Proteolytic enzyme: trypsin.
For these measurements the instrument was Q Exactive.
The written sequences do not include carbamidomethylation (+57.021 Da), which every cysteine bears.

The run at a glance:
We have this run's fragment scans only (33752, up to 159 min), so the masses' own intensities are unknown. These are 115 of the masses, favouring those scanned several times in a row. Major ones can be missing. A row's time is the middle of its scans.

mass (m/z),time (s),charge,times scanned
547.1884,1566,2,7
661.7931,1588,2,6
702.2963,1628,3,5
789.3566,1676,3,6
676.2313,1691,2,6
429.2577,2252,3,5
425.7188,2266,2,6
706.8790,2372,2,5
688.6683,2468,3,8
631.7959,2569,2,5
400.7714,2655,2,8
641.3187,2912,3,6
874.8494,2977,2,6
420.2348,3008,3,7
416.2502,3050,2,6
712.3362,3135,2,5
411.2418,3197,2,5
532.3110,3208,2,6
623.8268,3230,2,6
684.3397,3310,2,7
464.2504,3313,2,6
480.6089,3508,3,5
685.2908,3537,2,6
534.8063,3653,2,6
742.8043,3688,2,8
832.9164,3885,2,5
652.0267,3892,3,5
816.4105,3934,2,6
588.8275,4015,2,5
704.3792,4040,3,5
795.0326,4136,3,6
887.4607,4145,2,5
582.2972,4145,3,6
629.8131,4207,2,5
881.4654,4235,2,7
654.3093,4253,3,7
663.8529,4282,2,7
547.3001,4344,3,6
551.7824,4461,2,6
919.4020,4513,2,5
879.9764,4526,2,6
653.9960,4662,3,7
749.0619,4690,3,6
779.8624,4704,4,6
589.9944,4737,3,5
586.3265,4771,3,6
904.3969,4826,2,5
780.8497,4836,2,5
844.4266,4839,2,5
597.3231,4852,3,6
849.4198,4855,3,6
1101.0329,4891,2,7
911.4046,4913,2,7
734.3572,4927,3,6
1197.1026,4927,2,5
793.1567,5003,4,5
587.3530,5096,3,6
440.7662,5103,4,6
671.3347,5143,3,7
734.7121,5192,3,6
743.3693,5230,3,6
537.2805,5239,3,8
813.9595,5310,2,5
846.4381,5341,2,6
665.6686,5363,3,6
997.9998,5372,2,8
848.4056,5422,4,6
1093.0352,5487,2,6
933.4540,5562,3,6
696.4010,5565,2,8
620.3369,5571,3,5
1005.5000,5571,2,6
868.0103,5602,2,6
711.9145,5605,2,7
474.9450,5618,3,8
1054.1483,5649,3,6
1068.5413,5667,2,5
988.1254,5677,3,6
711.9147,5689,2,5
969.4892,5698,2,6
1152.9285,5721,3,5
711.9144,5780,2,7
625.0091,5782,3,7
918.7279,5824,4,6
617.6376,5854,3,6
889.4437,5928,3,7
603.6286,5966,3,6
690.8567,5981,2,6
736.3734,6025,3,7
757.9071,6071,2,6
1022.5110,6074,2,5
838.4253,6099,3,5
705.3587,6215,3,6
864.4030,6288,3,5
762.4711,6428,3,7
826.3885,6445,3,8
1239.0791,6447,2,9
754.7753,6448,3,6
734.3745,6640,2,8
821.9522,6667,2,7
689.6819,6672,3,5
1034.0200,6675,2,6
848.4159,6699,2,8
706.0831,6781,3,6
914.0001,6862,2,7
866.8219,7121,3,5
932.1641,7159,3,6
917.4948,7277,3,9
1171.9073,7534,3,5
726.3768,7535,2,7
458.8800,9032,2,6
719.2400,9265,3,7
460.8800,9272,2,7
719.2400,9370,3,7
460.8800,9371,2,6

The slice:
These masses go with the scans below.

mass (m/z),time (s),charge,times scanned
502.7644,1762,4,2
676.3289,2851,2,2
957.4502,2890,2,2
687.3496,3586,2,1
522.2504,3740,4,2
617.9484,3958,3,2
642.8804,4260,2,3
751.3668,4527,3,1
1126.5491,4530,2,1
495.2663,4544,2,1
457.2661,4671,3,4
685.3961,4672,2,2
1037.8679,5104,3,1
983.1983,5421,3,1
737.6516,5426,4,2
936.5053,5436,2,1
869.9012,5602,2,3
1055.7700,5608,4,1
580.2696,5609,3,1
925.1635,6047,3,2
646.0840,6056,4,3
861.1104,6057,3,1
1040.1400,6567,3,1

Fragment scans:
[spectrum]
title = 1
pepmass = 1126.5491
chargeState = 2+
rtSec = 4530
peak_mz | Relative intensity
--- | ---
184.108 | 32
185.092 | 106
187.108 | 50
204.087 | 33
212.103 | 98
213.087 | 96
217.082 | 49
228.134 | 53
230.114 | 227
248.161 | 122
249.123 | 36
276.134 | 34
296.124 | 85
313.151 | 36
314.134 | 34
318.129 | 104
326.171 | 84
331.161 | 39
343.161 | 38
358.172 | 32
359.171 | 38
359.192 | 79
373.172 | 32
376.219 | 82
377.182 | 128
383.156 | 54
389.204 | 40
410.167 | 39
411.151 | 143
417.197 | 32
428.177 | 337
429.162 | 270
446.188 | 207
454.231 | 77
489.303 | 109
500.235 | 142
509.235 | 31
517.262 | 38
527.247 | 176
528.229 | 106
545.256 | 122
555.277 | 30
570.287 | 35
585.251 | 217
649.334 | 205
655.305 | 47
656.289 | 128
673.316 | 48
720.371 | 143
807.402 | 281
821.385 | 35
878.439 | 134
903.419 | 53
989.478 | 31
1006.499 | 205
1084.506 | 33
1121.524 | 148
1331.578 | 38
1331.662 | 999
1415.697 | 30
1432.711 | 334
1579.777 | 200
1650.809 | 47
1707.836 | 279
Matched peaks:
m/z 248.161: y2 +TK
m/z 376.219: y3 +Q
m/z 489.303: y4 +L
m/z 649.334: y5 +C
m/z 720.371: y6 +A
m/z 807.402: y7 +S
m/z 878.439: y8 +A
m/z 1006.499: y9 +Q
m/z 1121.524: y10 +D
m/z 1331.662: y12 +PL
m/z 1432.711: y13 +T
m/z 1579.777: y14 +F
m/z 1650.809: y15 +A
m/z 1707.836: y16 +G
m/z 230.114: b2 +QT
m/z 331.161: b3 +T
m/z 446.188: b4 +D
m/z 545.256: b5 +V
m/z 673.316: b7 +GA
m/z 359.192: y3-NH3
m/z 989.478: y9-NH3
m/z 212.103: b2-H2O
m/z 213.087: b2-NH3
m/z 313.151: b3-H2O
m/z 314.134: b3-NH3
m/z 428.177: b4-H2O
m/z 429.162: b4-NH3
m/z 527.247: b5-H2O
m/z 528.229: b5-NH3
m/z 585.251: b6-NH3
m/z 655.305: b7-H2O
m/z 656.289: b7-NH3
m/z 903.419: b9-H2O
m/z 517.262: a5
m/z 217.082: internal TD
m/z 228.134: internal VGA
m/z 249.123: internal FT
m/z 276.134: internal GAF
m/z 318.129: internal TTD
m/z 326.171: internal PLD
m/z 343.161: internal DVGA
m/z 358.172: internal QASA
m/z 373.172: internal TDVG
m/z 377.182: internal GAFT
m/z 417.197: internal TTDV
m/z 454.231: internal PLDQ
Proposed peptides: {"QTTDVGAFTPLDQASACLQTK": "99%"}

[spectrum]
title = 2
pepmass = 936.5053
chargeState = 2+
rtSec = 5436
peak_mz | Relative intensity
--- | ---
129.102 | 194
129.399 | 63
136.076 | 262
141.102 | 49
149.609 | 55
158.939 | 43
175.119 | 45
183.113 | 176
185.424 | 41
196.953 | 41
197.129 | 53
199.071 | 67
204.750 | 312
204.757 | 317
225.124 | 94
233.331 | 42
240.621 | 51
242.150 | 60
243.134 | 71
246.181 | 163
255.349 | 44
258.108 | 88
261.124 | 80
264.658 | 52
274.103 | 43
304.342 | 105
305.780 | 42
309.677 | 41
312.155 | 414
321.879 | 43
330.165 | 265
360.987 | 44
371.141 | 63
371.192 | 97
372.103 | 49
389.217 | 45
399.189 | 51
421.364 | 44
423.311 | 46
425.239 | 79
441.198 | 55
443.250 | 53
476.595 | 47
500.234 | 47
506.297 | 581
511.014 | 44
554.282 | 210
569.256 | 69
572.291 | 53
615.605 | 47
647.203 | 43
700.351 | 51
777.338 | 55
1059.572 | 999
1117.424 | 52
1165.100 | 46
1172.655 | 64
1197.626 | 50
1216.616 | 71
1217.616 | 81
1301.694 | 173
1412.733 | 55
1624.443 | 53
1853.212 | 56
Matched peaks:
m/z 246.181: y2 +VK
m/z 506.297: y4 +PY
m/z 1059.572: y9
m/z 1172.655: y10 +I
m/z 1301.694: y11 +E
m/z 330.165: b3 +LSE
m/z 443.250: b4 +L
m/z 700.351: b6 +QE
m/z 129.102: y1-H2O
m/z 1412.733: y12-NH3
m/z 183.113: b2-H2O
m/z 312.155: b3-H2O
m/z 425.239: b4-H2O
m/z 554.282: b5-NH3
m/z 197.129: internal PV
m/z 225.124: internal EL-H2O
m/z 242.150: internal LQ
m/z 243.134: internal EL
m/z 258.108: internal QE
m/z 261.124: internal PY
m/z 371.192: internal ELQ
m/z 500.234: internal ELQE
m/z 136.076: Y immonium
Proposed peptides: {"LSELQEIPVDLEPYVK": "90%"}

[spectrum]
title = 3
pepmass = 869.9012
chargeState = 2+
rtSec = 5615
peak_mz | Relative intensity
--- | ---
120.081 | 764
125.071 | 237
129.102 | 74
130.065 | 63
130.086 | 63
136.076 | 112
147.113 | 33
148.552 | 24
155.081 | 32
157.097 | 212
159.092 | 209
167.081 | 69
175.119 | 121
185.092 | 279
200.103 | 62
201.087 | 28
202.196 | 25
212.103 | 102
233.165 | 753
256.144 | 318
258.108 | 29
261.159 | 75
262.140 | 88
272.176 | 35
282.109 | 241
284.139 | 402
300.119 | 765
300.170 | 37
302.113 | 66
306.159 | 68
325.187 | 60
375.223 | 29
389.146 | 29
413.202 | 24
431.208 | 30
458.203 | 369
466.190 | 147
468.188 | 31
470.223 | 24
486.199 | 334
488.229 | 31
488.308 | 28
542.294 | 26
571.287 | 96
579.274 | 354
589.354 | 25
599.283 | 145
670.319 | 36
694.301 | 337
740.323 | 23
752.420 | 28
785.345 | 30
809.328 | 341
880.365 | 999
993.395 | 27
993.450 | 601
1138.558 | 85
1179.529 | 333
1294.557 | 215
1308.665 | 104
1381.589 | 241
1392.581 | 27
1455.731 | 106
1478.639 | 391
Matched peaks:
m/z 175.119: y1 +R
m/z 306.159: y2 +M
m/z 466.190: y3 +C
m/z 579.274: y4 +I
m/z 694.301: y5 +D
m/z 809.328: y6 +D
m/z 880.365: y7 +A
m/z 993.450: y8 +L
m/z 1179.529: y9 +W
m/z 1294.557: y10 +D
m/z 1381.589: y11 +S
m/z 1478.639: y12 +P
m/z 261.159: b2 +FI
m/z 233.165: a2
m/z 157.097: internal PS-CO
m/z 167.081: internal PS-H2O
m/z 185.092: internal PS
m/z 272.176: internal WL-CO
m/z 282.109: internal PSD-H2O
m/z 300.119: internal PSD
m/z 300.170: internal WL
m/z 302.113: internal DW
m/z 389.146: internal SDW
m/z 413.202: internal IPSD
m/z 486.199: internal PSDW
m/z 599.283: internal PSDWL
m/z 670.319: internal PSDWLA
m/z 120.081: F immonium
m/z 159.092: W immonium
Proposed peptides: {"FIPSDWLADDICMR": "99%"}

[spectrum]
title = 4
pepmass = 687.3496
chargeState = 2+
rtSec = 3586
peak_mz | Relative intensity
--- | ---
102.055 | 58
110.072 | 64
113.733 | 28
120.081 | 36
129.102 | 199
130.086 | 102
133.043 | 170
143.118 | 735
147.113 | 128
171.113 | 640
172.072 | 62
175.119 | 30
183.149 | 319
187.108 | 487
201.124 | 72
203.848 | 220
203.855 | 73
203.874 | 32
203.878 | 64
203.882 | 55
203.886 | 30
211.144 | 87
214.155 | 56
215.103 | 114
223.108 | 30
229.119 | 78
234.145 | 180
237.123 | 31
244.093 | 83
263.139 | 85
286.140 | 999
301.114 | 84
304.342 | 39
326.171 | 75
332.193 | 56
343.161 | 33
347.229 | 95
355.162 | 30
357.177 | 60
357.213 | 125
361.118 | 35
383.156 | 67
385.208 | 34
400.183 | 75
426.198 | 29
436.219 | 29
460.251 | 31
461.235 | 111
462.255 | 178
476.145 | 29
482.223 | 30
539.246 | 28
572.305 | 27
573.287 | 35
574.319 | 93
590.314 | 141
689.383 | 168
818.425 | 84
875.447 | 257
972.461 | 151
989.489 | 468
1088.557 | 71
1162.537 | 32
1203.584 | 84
Matched peaks:
m/z 147.113: y1 +K
m/z 234.145: y2 +S
m/z 347.229: y3 +L
m/z 462.255: y4 +D
m/z 590.314: y5 +Q
m/z 689.383: y6 +V
m/z 818.425: y7 +E
m/z 875.447: y8 +G
m/z 989.489: y9 +N
m/z 1088.557: y10 +V
m/z 1203.584: y11 +D
m/z 171.113: b2 +GL
m/z 286.140: b3 +D
m/z 385.208: b4 +V
m/z 129.102: y1-H2O
m/z 130.086: y1-NH3
m/z 572.305: y5-H2O
m/z 573.287: y5-NH3
m/z 972.461: y9-NH3
m/z 482.223: b5-NH3
m/z 539.246: b6-NH3
m/z 143.118: a2
m/z 357.213: a4
m/z 172.072: internal NG
m/z 187.108: internal DV-CO
m/z 201.124: internal LS
m/z 215.103: internal DV
m/z 229.119: internal LD
m/z 244.093: internal QD
m/z 301.114: internal NGE
m/z 343.161: internal VQD
m/z 357.177: internal EVQ
m/z 400.183: internal VNGE
m/z 102.055: E immonium
Proposed peptides: {"GLDVNGEVQDLSK": "99%"}

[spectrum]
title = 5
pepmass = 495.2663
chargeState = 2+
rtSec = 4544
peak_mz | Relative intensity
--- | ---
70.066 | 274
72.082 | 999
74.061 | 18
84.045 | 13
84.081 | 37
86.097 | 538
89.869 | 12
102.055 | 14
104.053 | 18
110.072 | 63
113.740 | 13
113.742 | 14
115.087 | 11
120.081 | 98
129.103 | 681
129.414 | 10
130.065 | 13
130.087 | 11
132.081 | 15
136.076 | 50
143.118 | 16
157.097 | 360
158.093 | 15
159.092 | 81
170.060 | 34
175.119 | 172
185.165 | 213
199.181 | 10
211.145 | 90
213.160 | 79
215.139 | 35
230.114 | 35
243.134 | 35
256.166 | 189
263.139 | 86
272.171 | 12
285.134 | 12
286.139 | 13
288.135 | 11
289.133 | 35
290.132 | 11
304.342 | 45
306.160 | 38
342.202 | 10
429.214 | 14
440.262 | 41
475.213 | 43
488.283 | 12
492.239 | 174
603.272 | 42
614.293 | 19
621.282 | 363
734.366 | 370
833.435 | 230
Matched peaks:
m/z 175.119: y1 +R
m/z 306.160: y2 +M
m/z 492.239: y3 +W
m/z 621.282: y4 +E
m/z 734.366: y5 +L
m/z 833.435: y6 +V
m/z 157.097: b2 +GV
m/z 256.166: b3 +V
m/z 158.093: y1-NH3
m/z 289.133: y2-NH3
m/z 475.213: y3-NH3
m/z 603.272: y4-H2O
m/z 129.103: a2
m/z 185.165: internal VL-CO
m/z 213.160: internal VL
m/z 215.139: internal LE-CO
m/z 243.134: internal LE
m/z 342.202: internal VLE
m/z 429.214: internal LEW
m/z 72.082: V immonium
m/z 84.045: E-H2O immonium
m/z 86.097: L/I immonium
m/z 102.055: E immonium
m/z 104.053: M immonium
m/z 159.092: W immonium
Proposed peptides: {"GVVLEWMR": "99%"}

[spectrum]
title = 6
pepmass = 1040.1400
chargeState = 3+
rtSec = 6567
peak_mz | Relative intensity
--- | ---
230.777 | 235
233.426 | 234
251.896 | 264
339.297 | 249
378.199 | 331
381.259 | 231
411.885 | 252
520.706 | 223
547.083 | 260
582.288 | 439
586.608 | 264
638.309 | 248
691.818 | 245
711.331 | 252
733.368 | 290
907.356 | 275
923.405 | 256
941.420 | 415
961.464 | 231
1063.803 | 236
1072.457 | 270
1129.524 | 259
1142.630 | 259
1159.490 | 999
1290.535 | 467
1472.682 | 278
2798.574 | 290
Matched peaks:
m/z 378.199: y4
m/z 582.288: y6 +GF
m/z 711.331: y7 +E
m/z 941.420: y9 +TE
m/z 1072.457: y10 +M
m/z 1159.490: y11 +S
m/z 1290.535: y12 +M
m/z 1129.524: b10
m/z 1472.682: b14
m/z 923.405: y9-H2O
Proposed peptides: {"ARVDDAQEMINSAANQLMSMTEEGFGSSK selected as M+1": "90%"}

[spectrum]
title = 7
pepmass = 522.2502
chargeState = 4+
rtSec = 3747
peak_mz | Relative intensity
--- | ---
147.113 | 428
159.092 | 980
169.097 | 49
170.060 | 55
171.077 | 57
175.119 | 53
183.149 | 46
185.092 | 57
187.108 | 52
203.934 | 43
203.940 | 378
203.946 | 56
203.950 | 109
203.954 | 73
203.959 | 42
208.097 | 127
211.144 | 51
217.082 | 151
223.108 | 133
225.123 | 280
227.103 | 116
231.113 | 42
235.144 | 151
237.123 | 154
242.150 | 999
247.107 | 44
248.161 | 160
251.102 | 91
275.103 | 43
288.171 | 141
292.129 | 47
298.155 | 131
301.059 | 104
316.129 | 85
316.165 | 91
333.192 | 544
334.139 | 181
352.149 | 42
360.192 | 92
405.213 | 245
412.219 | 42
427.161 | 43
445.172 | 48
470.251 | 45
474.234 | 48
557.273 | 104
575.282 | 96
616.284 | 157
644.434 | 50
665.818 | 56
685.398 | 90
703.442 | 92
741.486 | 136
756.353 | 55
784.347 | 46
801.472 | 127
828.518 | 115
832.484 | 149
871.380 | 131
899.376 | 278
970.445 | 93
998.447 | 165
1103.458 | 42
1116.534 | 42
Matched peaks:
m/z 147.113: y1 +K
m/z 333.192: y2 +W
m/z 470.251: y3 +H
m/z 1116.534: y8
m/z 616.284: y9++ +D
m/z 665.818: y10++ +V
m/z 242.150: b2 +LQ
m/z 405.213: b3 +Y
m/z 756.353: b6 +STY
m/z 970.445: b8 +VD
m/z 316.165: y2-NH3
m/z 225.123: b2-NH3
m/z 474.234: b4-H2O
m/z 575.282: b5-H2O
m/z 223.108: internal YS-CO
m/z 251.102: internal YS
m/z 292.129: internal QY
m/z 334.139: internal YST-H2O
m/z 352.149: internal YST
m/z 159.092: W immonium
Proposed peptides: {"LQYSTYVDNDNRFHWK": "99%"}

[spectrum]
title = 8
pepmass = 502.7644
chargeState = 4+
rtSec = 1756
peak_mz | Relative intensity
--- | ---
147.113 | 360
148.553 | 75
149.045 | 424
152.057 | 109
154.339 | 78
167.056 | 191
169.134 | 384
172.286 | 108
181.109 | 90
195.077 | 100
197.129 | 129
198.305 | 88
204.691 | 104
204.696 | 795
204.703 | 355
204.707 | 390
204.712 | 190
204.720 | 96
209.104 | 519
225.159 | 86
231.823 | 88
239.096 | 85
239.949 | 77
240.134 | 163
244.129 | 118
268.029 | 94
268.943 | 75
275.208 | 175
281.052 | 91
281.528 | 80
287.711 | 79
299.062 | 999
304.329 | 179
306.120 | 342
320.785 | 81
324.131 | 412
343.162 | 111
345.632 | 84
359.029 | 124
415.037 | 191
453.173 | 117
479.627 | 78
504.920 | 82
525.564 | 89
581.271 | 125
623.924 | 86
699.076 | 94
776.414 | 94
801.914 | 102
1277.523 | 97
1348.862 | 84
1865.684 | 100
Matched peaks: nothing assigned
Proposed peptides: not identified

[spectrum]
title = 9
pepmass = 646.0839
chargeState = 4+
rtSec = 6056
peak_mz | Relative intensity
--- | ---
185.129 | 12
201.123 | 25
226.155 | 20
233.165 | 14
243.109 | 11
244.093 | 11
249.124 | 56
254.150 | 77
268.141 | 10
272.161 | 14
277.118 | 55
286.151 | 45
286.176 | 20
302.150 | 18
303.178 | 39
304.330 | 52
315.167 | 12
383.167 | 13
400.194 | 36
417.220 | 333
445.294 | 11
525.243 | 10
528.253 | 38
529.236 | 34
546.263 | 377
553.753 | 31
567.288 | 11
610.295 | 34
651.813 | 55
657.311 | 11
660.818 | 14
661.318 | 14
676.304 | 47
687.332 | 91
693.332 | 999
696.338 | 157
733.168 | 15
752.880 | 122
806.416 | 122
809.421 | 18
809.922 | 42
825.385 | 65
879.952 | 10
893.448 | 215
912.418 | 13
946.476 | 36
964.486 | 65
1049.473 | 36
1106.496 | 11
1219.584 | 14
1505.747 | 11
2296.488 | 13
Matched peaks:
m/z 303.178: y2 +QR
m/z 417.220: y3 +N
m/z 546.263: y4 +E
m/z 693.332: y5 +F
m/z 806.416: y6 +I
m/z 893.448: y7 +S
m/z 964.486: y8 +A
m/z 244.093: b3 +GAD
m/z 825.385: b8
m/z 912.418: b9 +S
m/z 1049.473: b10 +H
m/z 525.243: b10++
m/z 1106.496: b11 +G
m/z 553.753: b11++
m/z 1219.584: b12 +I
m/z 610.295: b12++
m/z 660.818: b13++ +T
m/z 696.338: b14++ +A
m/z 752.880: b15++ +L
m/z 809.421: b16++ +L
m/z 286.151: y2-NH3
m/z 400.194: y3-NH3
m/z 528.253: y4-H2O
m/z 529.236: y4-NH3
m/z 676.304: y5-NH3
m/z 946.476: y8-H2O
m/z 651.813: b13-H2O++
m/z 687.332: b14-H2O++
m/z 185.129: internal AL
m/z 201.123: internal SI
m/z 243.109: internal NQ
m/z 249.124: internal FE-CO
m/z 254.150: internal GIT-H2O
m/z 272.161: internal GIT
m/z 277.118: internal FE
m/z 286.176: internal ITA
m/z 661.318: b13++ iso1
Proposed peptides: {"GADVNRPDSHGITALLASIFENQR": "99%"}

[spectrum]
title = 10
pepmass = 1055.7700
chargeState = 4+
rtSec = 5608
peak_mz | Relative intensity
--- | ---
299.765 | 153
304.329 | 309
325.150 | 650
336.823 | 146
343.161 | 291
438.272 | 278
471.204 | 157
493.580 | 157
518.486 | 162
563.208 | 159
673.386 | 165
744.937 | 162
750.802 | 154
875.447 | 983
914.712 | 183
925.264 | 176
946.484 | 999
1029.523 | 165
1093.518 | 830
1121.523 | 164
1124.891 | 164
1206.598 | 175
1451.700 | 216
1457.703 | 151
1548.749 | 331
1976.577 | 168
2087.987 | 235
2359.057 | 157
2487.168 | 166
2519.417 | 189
Matched peaks:
m/z 673.386: y6
m/z 875.447: y8 +SD
m/z 946.484: y9 +A
m/z 1093.518: y10 +M[+15.9949]
m/z 1206.598: y11 +L
m/z 1451.700: y14 +SGT
m/z 1548.749: y15 +P
m/z 1457.703: b13
m/z 1029.523: y10-CH4SO
m/z 343.161: internal DLN
m/z 438.272: internal PGLVA
Proposed peptides: {"VIESGPNDHVFVYFTDHGAPGLVAFPSGTLM[+15.9949]ASDLNDAIK selected as M+2": "60%"}

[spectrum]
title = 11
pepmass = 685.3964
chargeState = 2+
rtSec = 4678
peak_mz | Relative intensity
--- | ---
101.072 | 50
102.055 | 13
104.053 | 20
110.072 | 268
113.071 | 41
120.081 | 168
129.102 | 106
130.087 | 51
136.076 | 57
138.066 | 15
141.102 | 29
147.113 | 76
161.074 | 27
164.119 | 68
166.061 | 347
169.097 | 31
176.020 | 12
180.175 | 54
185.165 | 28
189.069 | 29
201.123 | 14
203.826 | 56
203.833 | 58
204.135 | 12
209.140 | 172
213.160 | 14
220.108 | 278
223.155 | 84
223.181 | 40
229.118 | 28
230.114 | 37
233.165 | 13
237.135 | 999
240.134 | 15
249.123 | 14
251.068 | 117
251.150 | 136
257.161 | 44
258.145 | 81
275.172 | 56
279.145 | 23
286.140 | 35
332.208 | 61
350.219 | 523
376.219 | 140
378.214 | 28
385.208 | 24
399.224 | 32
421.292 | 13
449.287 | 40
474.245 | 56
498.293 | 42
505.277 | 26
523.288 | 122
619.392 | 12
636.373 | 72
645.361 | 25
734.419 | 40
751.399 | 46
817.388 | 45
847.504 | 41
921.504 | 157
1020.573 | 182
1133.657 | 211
Matched peaks:
m/z 147.113: y1 +K
m/z 275.172: y2 +Q
m/z 376.219: y3 +T
m/z 523.288: y4 +F
m/z 636.373: y5 +I
m/z 751.399: y6 +D
m/z 921.504: y8 +GI
m/z 1020.573: y9 +V
m/z 1133.657: y10 +L
m/z 237.135: b2 +VH
m/z 350.219: b3 +L
m/z 449.287: b4 +V
m/z 619.392: b6 +GI
m/z 734.419: b7 +D
m/z 847.504: b8 +I
m/z 129.102: y1-H2O
m/z 130.087: y1-NH3
m/z 257.161: y2-H2O
m/z 258.145: y2-NH3
m/z 505.277: y4-H2O
m/z 332.208: b3-H2O
m/z 209.140: a2
m/z 421.292: a4
m/z 185.165: internal LV-CO
m/z 201.123: internal ID-CO
m/z 213.160: internal LV
m/z 223.155: internal HL-CO
m/z 229.118: internal ID
m/z 230.114: internal TQ
m/z 249.123: internal FT
m/z 251.150: internal HL
m/z 286.140: internal GID
m/z 385.208: internal VGID
m/z 399.224: internal GIDI
m/z 101.072: Q immonium
m/z 110.072: H immonium
m/z 120.081: F immonium
Proposed peptides: {"VHLVGIDIFTQK": "99%"}

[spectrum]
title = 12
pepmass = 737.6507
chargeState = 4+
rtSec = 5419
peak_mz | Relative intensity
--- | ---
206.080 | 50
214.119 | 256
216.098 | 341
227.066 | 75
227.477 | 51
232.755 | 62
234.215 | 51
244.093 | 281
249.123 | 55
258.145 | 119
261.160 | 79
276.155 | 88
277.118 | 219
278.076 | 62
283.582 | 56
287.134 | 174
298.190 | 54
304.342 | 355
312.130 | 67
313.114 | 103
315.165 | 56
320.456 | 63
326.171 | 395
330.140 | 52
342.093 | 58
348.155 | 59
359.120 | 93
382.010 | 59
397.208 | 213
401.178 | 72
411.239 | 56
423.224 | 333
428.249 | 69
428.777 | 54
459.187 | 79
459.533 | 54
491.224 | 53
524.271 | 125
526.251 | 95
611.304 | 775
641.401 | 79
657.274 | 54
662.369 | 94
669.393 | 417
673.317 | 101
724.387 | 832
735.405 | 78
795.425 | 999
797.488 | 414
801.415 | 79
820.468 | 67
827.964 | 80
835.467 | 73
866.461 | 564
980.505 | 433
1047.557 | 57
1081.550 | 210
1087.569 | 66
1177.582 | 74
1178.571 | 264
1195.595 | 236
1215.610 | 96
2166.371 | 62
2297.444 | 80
Matched peaks:
m/z 276.155: y2 +EK
m/z 423.224: y3 +F
m/z 524.271: y4 +T
m/z 611.304: y5 +S
m/z 724.387: y6 +L
m/z 795.425: y7 +A
m/z 866.461: y8 +A
m/z 980.505: y9 +N
m/z 1081.550: y10 +T
m/z 1195.595: y11 +N
m/z 428.249: b4
m/z 669.393: b6 +QL
m/z 797.488: b7 +K
m/z 735.405: b13++
m/z 258.145: y2-H2O
m/z 1177.582: y11-H2O
m/z 1178.571: y11-NH3
m/z 641.401: a6
m/z 214.119: internal VN
m/z 216.098: internal NT
m/z 249.123: internal TF
m/z 261.160: internal FL
m/z 277.118: internal EF
m/z 287.134: internal TNA
m/z 312.130: internal NTN-H2O
m/z 315.165: internal VNT
m/z 326.171: internal PVE
m/z 330.140: internal NTN
m/z 348.155: internal AEF
m/z 397.208: internal PVEA
m/z 401.178: internal NTNA
m/z 526.251: internal PVEAE
m/z 673.317: internal PVEAEF
Proposed peptides: {"KLGEQLKPVEAEFLAVNTNAALSTFEK": "99%"}

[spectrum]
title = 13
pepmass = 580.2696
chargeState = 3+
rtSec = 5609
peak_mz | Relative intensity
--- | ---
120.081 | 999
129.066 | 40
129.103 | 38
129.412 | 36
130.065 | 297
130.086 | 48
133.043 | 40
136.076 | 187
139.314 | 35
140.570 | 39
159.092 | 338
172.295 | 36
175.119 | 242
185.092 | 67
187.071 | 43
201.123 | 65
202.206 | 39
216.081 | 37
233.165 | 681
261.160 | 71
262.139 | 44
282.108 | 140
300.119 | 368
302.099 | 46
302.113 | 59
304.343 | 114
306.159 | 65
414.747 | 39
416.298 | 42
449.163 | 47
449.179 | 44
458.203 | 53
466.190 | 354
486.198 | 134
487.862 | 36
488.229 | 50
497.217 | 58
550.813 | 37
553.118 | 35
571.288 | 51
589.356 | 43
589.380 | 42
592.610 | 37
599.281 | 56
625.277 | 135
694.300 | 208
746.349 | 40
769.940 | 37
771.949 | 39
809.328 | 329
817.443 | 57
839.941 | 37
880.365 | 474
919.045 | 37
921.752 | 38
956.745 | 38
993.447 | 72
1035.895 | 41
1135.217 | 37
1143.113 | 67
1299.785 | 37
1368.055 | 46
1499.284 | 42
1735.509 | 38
Same neutral mass as scan 3, at another charge and at about the same time. The peaks in common include that scan's b2, y1, y2, y3, y5, y6, y7 and y8.
Matched peaks:
m/z 175.119: y1 +R
m/z 306.159: y2 +M
m/z 466.190: y3 +C
m/z 694.300: y5 +DI
m/z 809.328: y6 +D
m/z 880.365: y7 +A
m/z 993.447: y8 +L
m/z 261.160: b2 +FI
m/z 746.349: b6
m/z 449.163: y3-NH3
m/z 233.165: a2
m/z 185.092: internal PS
m/z 187.071: internal AD
m/z 282.108: internal PSD-H2O
m/z 300.119: internal PSD
m/z 302.099: internal ADD
m/z 302.113: internal DW
m/z 486.198: internal PSDW
m/z 599.281: internal PSDWL
m/z 120.081: F immonium
m/z 133.043: C(cam) immonium
m/z 159.092: W immonium
Proposed peptides: {"FIPSDWLADDICMR": "99%"}

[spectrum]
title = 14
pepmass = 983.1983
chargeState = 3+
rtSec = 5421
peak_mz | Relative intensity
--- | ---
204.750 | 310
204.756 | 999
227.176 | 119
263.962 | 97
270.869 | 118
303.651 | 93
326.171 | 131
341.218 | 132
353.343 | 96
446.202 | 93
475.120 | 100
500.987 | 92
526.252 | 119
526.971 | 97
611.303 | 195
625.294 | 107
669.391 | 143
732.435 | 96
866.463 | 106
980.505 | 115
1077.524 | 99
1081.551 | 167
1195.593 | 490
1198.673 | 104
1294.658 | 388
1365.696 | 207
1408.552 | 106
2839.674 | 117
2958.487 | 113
Same neutral mass as scan 12, at another charge and at about the same time. Shared peaks include that scan's b6, y5, y8, y9, y10 and y11.
Matched peaks:
m/z 611.303: y5
m/z 866.463: y8 +AAL
m/z 980.505: y9 +N
m/z 1081.551: y10 +T
m/z 1195.593: y11 +N
m/z 1294.658: y12 +V
m/z 1365.696: y13 +A
m/z 669.391: b6
m/z 326.171: internal PVE
m/z 526.252: internal PVEAE
Proposed peptides: {"KLGEQLKPVEAEFLAVNTNAALSTFEK": "90%"}

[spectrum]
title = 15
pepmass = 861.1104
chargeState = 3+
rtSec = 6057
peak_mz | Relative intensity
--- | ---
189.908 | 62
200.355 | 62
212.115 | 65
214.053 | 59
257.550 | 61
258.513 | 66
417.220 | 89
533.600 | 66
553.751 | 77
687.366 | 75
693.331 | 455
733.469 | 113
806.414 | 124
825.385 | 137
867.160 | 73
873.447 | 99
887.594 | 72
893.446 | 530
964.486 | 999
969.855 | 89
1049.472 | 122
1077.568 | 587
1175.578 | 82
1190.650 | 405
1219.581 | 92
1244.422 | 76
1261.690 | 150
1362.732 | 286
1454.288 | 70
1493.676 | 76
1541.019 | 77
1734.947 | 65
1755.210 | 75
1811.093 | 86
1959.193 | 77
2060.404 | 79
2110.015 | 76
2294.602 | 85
Same neutral mass as scan 9, at another charge and at about the same time. The peaks in common include that scan's b10, b11++, b12, y3, y5, y6, y7 and y8.
Matched peaks:
m/z 417.220: y3 +NQR
m/z 693.331: y5 +FE
m/z 806.414: y6 +I
m/z 893.446: y7 +S
m/z 964.486: y8 +A
m/z 1077.568: y9 +L
m/z 1190.650: y10 +L
m/z 1261.690: y11 +A
m/z 1362.732: y12 +T
m/z 825.385: b8
m/z 1049.472: b10 +SH
m/z 553.751: b11++ +G
m/z 1219.581: b12 +I
Proposed peptides: {"GADVNRPDSHGITALLASIFENQR": "99%"}

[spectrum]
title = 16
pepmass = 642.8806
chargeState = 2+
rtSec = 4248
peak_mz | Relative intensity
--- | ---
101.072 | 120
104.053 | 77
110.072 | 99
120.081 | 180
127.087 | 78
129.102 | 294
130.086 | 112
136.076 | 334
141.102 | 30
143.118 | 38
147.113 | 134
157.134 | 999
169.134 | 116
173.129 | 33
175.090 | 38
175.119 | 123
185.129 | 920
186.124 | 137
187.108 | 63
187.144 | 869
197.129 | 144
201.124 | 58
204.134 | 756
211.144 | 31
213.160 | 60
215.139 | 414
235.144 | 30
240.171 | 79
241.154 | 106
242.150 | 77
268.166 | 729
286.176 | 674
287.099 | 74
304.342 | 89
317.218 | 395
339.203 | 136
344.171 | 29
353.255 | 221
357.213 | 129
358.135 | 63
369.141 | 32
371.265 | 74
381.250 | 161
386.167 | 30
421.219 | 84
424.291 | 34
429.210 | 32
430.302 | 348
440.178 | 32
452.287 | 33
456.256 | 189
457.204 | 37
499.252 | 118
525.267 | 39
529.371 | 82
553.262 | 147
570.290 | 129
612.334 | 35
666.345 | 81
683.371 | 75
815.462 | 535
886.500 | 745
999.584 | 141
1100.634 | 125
Matched peaks:
m/z 147.113: y1 +K
m/z 204.134: y2 +G
m/z 317.218: y3 +I
m/z 430.302: y4 +L
m/z 529.371: y5 +V
m/z 815.462: y8 +GND
m/z 886.500: y9 +A
m/z 999.584: y10 +L
m/z 1100.634: y11 +T
m/z 185.129: b2 +AL
m/z 286.176: b3 +T
m/z 129.102: y1-H2O
m/z 130.086: y1-NH3
m/z 186.124: y2-H2O
m/z 187.108: y2-NH3
m/z 268.166: b3-H2O
m/z 381.250: b4-H2O
m/z 452.287: b5-H2O
m/z 157.134: a2
m/z 187.144: internal LT-CO
m/z 197.129: internal LT-H2O
m/z 213.160: internal VL
m/z 215.139: internal LT
m/z 242.150: internal LAG
m/z 287.099: internal GND
m/z 358.135: internal AGND
m/z 386.167: internal GNDV
Proposed peptides: {"ALTLAGNDVLIGK": "99%"}

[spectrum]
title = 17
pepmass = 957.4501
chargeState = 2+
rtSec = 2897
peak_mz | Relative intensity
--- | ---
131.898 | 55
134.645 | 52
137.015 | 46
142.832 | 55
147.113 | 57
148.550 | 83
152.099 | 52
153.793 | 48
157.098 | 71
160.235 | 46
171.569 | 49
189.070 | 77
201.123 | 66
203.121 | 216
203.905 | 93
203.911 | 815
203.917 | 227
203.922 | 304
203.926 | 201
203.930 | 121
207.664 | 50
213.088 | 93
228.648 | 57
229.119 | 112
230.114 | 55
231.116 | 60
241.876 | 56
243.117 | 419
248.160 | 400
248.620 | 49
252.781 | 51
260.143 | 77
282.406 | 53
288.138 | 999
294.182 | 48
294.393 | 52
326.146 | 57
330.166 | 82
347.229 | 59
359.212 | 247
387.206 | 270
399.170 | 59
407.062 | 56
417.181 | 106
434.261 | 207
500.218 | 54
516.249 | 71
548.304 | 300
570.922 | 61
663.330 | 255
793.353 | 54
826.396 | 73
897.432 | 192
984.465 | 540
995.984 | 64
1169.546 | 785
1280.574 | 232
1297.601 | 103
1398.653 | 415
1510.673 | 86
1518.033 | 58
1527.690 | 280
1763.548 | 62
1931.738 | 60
Matched peaks: nothing assigned
Proposed peptides: unassigned

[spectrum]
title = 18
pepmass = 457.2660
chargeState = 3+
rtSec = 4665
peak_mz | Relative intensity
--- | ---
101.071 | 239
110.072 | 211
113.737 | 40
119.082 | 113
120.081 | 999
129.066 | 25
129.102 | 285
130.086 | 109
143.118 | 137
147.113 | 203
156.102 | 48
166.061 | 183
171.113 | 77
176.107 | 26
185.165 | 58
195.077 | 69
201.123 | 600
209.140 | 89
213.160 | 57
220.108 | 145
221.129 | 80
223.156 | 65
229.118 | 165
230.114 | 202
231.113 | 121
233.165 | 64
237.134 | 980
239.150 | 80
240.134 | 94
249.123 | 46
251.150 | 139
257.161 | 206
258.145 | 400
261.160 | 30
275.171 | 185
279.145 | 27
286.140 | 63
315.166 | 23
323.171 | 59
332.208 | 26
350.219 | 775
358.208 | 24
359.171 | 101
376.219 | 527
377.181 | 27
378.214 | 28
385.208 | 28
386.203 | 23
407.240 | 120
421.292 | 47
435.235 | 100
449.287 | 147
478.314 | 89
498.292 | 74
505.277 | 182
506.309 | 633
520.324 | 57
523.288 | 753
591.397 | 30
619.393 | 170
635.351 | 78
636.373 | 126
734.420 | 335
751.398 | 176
The same neutral mass as scan 11, in a different charge state and at about the same time. Recurring here: scan 11's b6, b7, y1, y2, y3, y4, y5 and y6.
Matched peaks:
m/z 147.113: y1 +K
m/z 275.171: y2 +Q
m/z 376.219: y3 +T
m/z 523.288: y4 +F
m/z 636.373: y5 +I
m/z 751.398: y6 +D
m/z 237.134: b2 +VH
m/z 350.219: b3 +L
m/z 449.287: b4 +V
m/z 506.309: b5 +G
m/z 619.393: b6 +I
m/z 734.420: b7 +D
m/z 129.102: y1-H2O
m/z 130.086: y1-NH3
m/z 257.161: y2-H2O
m/z 258.145: y2-NH3
m/z 358.208: y3-H2O
m/z 505.277: y4-H2O
m/z 332.208: b3-H2O
m/z 209.140: a2
m/z 421.292: a4
m/z 478.314: a5
m/z 591.397: a6
m/z 143.118: internal GI-CO
m/z 171.113: internal GI
m/z 185.165: internal LV-CO
m/z 201.123: internal ID-CO
m/z 213.160: internal LV
m/z 221.129: internal FT-CO
m/z 223.156: internal HL-CO
m/z 229.118: internal ID
m/z 230.114: internal TQ
m/z 231.113: internal FT-H2O
m/z 233.165: internal IF-CO
m/z 249.123: internal FT
m/z 251.150: internal HL
m/z 261.160: internal IF
m/z 286.140: internal GID
m/z 359.171: internal FTQ-H2O
m/z 377.181: internal FTQ
m/z 385.208: internal VGID
m/z 407.240: internal HLVG
m/z 101.071: Q immonium
m/z 110.072: H immonium
m/z 120.081: F immonium
Proposed peptides: {"VHLVGIDIFTQK": "99%"}

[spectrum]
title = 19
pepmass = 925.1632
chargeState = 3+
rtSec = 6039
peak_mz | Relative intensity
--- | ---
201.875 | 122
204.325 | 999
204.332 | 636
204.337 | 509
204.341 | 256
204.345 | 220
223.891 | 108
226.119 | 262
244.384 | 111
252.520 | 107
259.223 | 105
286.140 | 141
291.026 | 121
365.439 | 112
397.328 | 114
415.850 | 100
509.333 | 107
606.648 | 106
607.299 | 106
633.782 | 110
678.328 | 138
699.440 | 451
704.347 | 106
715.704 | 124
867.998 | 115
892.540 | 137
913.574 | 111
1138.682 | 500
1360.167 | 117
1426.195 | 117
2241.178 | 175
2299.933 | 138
Matched peaks:
m/z 699.440: y7
m/z 913.574: y9 +TL
m/z 1138.682: y11 +PQ
m/z 286.140: b3 +VGE
Proposed peptides: {"VGELIEDMVGYNLTTPQTLPSGVLVK": "60%"}

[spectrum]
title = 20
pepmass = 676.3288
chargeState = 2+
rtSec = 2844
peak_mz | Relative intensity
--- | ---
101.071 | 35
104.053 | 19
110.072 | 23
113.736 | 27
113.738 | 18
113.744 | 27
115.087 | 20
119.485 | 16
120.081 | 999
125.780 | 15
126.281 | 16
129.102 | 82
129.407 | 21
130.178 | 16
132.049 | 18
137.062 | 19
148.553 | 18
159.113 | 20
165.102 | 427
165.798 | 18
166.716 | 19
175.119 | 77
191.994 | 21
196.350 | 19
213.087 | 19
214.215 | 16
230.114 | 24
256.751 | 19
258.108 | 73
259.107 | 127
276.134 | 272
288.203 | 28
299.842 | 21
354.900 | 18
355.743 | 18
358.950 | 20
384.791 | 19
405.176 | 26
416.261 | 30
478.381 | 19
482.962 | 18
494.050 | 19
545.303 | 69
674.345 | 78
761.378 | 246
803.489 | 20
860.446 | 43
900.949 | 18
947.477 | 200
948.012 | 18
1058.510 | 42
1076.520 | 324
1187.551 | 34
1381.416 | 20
Matched peaks:
m/z 175.119: y1 +R
m/z 288.203: y2 +L
m/z 416.261: y3 +Q
m/z 545.303: y4 +E
m/z 674.345: y5 +E
m/z 761.378: y6 +S
m/z 860.446: y7 +V
m/z 947.477: y8 +S
m/z 1076.520: y9 +E
m/z 276.134: b2 +FQ
m/z 405.176: b3 +E
m/z 1058.510: y9-H2O
m/z 1187.551: y10-NH3
m/z 259.107: b2-NH3
m/z 230.114: internal QE-CO
m/z 258.108: internal QE
m/z 101.071: Q immonium
m/z 120.081: F immonium
Proposed peptides: {"FQESVSEEQLR": "99%"}

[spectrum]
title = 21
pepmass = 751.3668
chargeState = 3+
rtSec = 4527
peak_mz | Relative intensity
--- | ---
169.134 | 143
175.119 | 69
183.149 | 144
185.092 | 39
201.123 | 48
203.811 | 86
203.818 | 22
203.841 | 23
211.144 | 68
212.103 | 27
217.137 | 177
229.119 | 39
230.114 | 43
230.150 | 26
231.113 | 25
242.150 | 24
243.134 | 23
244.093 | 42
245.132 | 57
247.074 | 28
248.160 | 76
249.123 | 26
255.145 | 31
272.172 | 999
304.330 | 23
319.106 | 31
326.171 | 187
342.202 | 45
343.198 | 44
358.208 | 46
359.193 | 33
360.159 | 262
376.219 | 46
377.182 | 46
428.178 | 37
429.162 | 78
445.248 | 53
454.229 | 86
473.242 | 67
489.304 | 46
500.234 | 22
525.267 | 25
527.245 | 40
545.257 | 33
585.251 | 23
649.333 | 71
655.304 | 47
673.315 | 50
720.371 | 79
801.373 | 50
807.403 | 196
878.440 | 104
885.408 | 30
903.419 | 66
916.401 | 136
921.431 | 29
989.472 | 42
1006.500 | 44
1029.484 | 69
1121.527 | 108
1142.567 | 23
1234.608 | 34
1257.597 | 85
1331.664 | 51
Same neutral mass as scan 1, in a different charge state and at about the same time. Recurring here: scan 1's y4, y5, y6, y7, y8, y9, y10 and y12.
Matched peaks:
m/z 248.160: y2 +TK
m/z 376.219: y3 +Q
m/z 489.304: y4 +L
m/z 649.333: y5 +C
m/z 720.371: y6 +A
m/z 807.403: y7 +S
m/z 878.440: y8 +A
m/z 1006.500: y9 +Q
m/z 1121.527: y10 +D
m/z 1234.608: y11 +L
m/z 1331.664: y12 +P
m/z 230.114: b2 +QT
m/z 545.257: b5 +TDV
m/z 673.315: b7 +GA
m/z 921.431: b9 +FT
m/z 230.150: y2-H2O
m/z 358.208: y3-H2O
m/z 359.193: y3-NH3
m/z 989.472: y9-NH3
m/z 212.103: b2-H2O
m/z 428.178: b4-H2O
m/z 429.162: b4-NH3
m/z 527.245: b5-H2O
m/z 585.251: b6-NH3
m/z 655.304: b7-H2O
m/z 903.419: b9-H2O
m/z 319.106: internal SAC
m/z 326.171: internal PLD
m/z 343.198: internal LQT
m/z 377.182: internal GAFT
m/z 454.229: internal PLDQ
m/z 525.267: internal PLDQA
Proposed peptides: {"QTTDVGAFTPLDQASACLQTK": "99%"}

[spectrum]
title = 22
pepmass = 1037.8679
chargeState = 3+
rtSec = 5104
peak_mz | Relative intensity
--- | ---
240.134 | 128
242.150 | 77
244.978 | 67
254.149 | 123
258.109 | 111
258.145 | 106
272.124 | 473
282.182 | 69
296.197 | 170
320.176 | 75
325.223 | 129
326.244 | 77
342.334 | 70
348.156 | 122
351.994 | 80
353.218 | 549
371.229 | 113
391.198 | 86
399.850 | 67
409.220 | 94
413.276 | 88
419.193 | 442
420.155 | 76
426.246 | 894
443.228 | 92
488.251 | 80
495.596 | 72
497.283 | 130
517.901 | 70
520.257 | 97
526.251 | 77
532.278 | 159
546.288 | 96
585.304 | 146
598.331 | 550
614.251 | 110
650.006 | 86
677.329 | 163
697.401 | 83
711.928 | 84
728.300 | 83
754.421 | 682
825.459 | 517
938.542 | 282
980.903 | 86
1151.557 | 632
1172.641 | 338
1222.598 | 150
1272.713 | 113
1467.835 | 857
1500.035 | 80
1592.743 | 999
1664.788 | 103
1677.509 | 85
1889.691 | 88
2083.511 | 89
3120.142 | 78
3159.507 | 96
Matched peaks:
m/z 426.246: y4
m/z 497.283: y5 +A
m/z 598.331: y6 +T
m/z 697.401: y7 +V
m/z 754.421: y8 +G
m/z 825.459: y9 +A
m/z 938.542: y10 +I
m/z 1172.641: y12 +SF
m/z 1467.835: y15 +PVV
m/z 272.124: b3 +AAE
m/z 419.193: b4 +F
m/z 532.278: b5 +L
m/z 409.220: y4-NH3
m/z 391.198: a4
m/z 240.134: internal GVT-H2O
m/z 242.150: internal LQ
m/z 258.109: internal QE
m/z 258.145: internal GVT
m/z 296.197: internal PVV
m/z 325.223: internal KPV
m/z 348.156: internal AEF
m/z 443.228: internal ENAK
Proposed peptides: {"AAEFLQENNQGENAKPVVSFIAGVTAPPGR": "90%"}
Looks chimeric with: VIISAPSADAPMFVMGVNEK [z=2] - b3 326.244, b4 413.276, y5 546.288, y6 677.329, y10 1151.557, y11 1222.598, y15 1592.743

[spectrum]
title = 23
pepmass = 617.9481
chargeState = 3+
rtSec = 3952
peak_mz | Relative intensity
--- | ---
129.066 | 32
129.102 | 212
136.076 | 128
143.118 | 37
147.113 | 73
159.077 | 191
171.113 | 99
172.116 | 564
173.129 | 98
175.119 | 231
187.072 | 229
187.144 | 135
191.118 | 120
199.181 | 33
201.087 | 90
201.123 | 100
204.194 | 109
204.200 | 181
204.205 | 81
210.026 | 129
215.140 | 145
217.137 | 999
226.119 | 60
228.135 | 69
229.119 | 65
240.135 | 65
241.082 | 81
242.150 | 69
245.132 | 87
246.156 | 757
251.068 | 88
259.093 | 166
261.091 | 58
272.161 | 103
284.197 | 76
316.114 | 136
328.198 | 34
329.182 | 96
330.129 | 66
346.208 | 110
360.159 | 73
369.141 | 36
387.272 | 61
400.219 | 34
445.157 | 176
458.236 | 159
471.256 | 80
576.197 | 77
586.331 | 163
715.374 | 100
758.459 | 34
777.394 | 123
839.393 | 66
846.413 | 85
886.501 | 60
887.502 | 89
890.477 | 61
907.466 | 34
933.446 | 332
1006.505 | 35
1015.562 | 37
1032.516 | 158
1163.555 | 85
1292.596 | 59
Matched peaks:
m/z 175.119: y1 +R
m/z 246.156: y2 +A
m/z 458.236: y4 +PD
m/z 586.331: y5 +K
m/z 715.374: y6 +E
m/z 846.413: y7 +M
m/z 933.446: y8 +S
m/z 1032.516: y9 +V
m/z 1163.555: y10 +M
m/z 1292.596: y11 +E
m/z 245.132: b2 +ML
m/z 360.159: b3 +D
m/z 217.137: a2
m/z 316.114: internal DAE
m/z 330.129: internal AEE
m/z 445.157: internal DAEE
Proposed peptides: {"MLDAEEMVSMEKPDAR": "99%"}

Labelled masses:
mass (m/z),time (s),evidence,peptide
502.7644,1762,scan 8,no label
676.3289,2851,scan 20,FQESVSEEQLR
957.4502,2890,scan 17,no label
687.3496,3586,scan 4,GLDVNGEVQDLSK
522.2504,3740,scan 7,LQYSTYVDNDNRFHWK
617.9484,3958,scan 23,MLDAEEMVSMEKPDAR
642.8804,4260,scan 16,ALTLAGNDVLIGK
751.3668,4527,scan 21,QTTDVGAFTPLDQASACLQTK
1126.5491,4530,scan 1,QTTDVGAFTPLDQASACLQTK
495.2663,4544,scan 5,GVVLEWMR
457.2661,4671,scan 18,VHLVGIDIFTQK
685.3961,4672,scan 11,VHLVGIDIFTQK
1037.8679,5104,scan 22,AAEFLQENNQGENAKPVVSFIAGVTAPPGR
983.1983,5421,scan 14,KLGEQLKPVEAEFLAVNTNAALSTFEK
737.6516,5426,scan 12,KLGEQLKPVEAEFLAVNTNAALSTFEK
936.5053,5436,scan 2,LSELQEIPVDLEPYVK
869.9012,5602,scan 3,FIPSDWLADDICMR
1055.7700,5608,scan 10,VIESGPNDHVFVYFTDHGAPGLVAFPSGTLM[+15.9949]ASDLNDAIK selected as M+2 (uncertain)
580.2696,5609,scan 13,FIPSDWLADDICMR
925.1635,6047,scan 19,VGELIEDMVGYNLTTPQTLPSGVLVK (uncertain)
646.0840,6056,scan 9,GADVNRPDSHGITALLASIFENQR
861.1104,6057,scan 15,GADVNRPDSHGITALLASIFENQR
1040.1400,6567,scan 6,ARVDDAQEMINSAANQLMSMTEEGFGSSK selected as M+1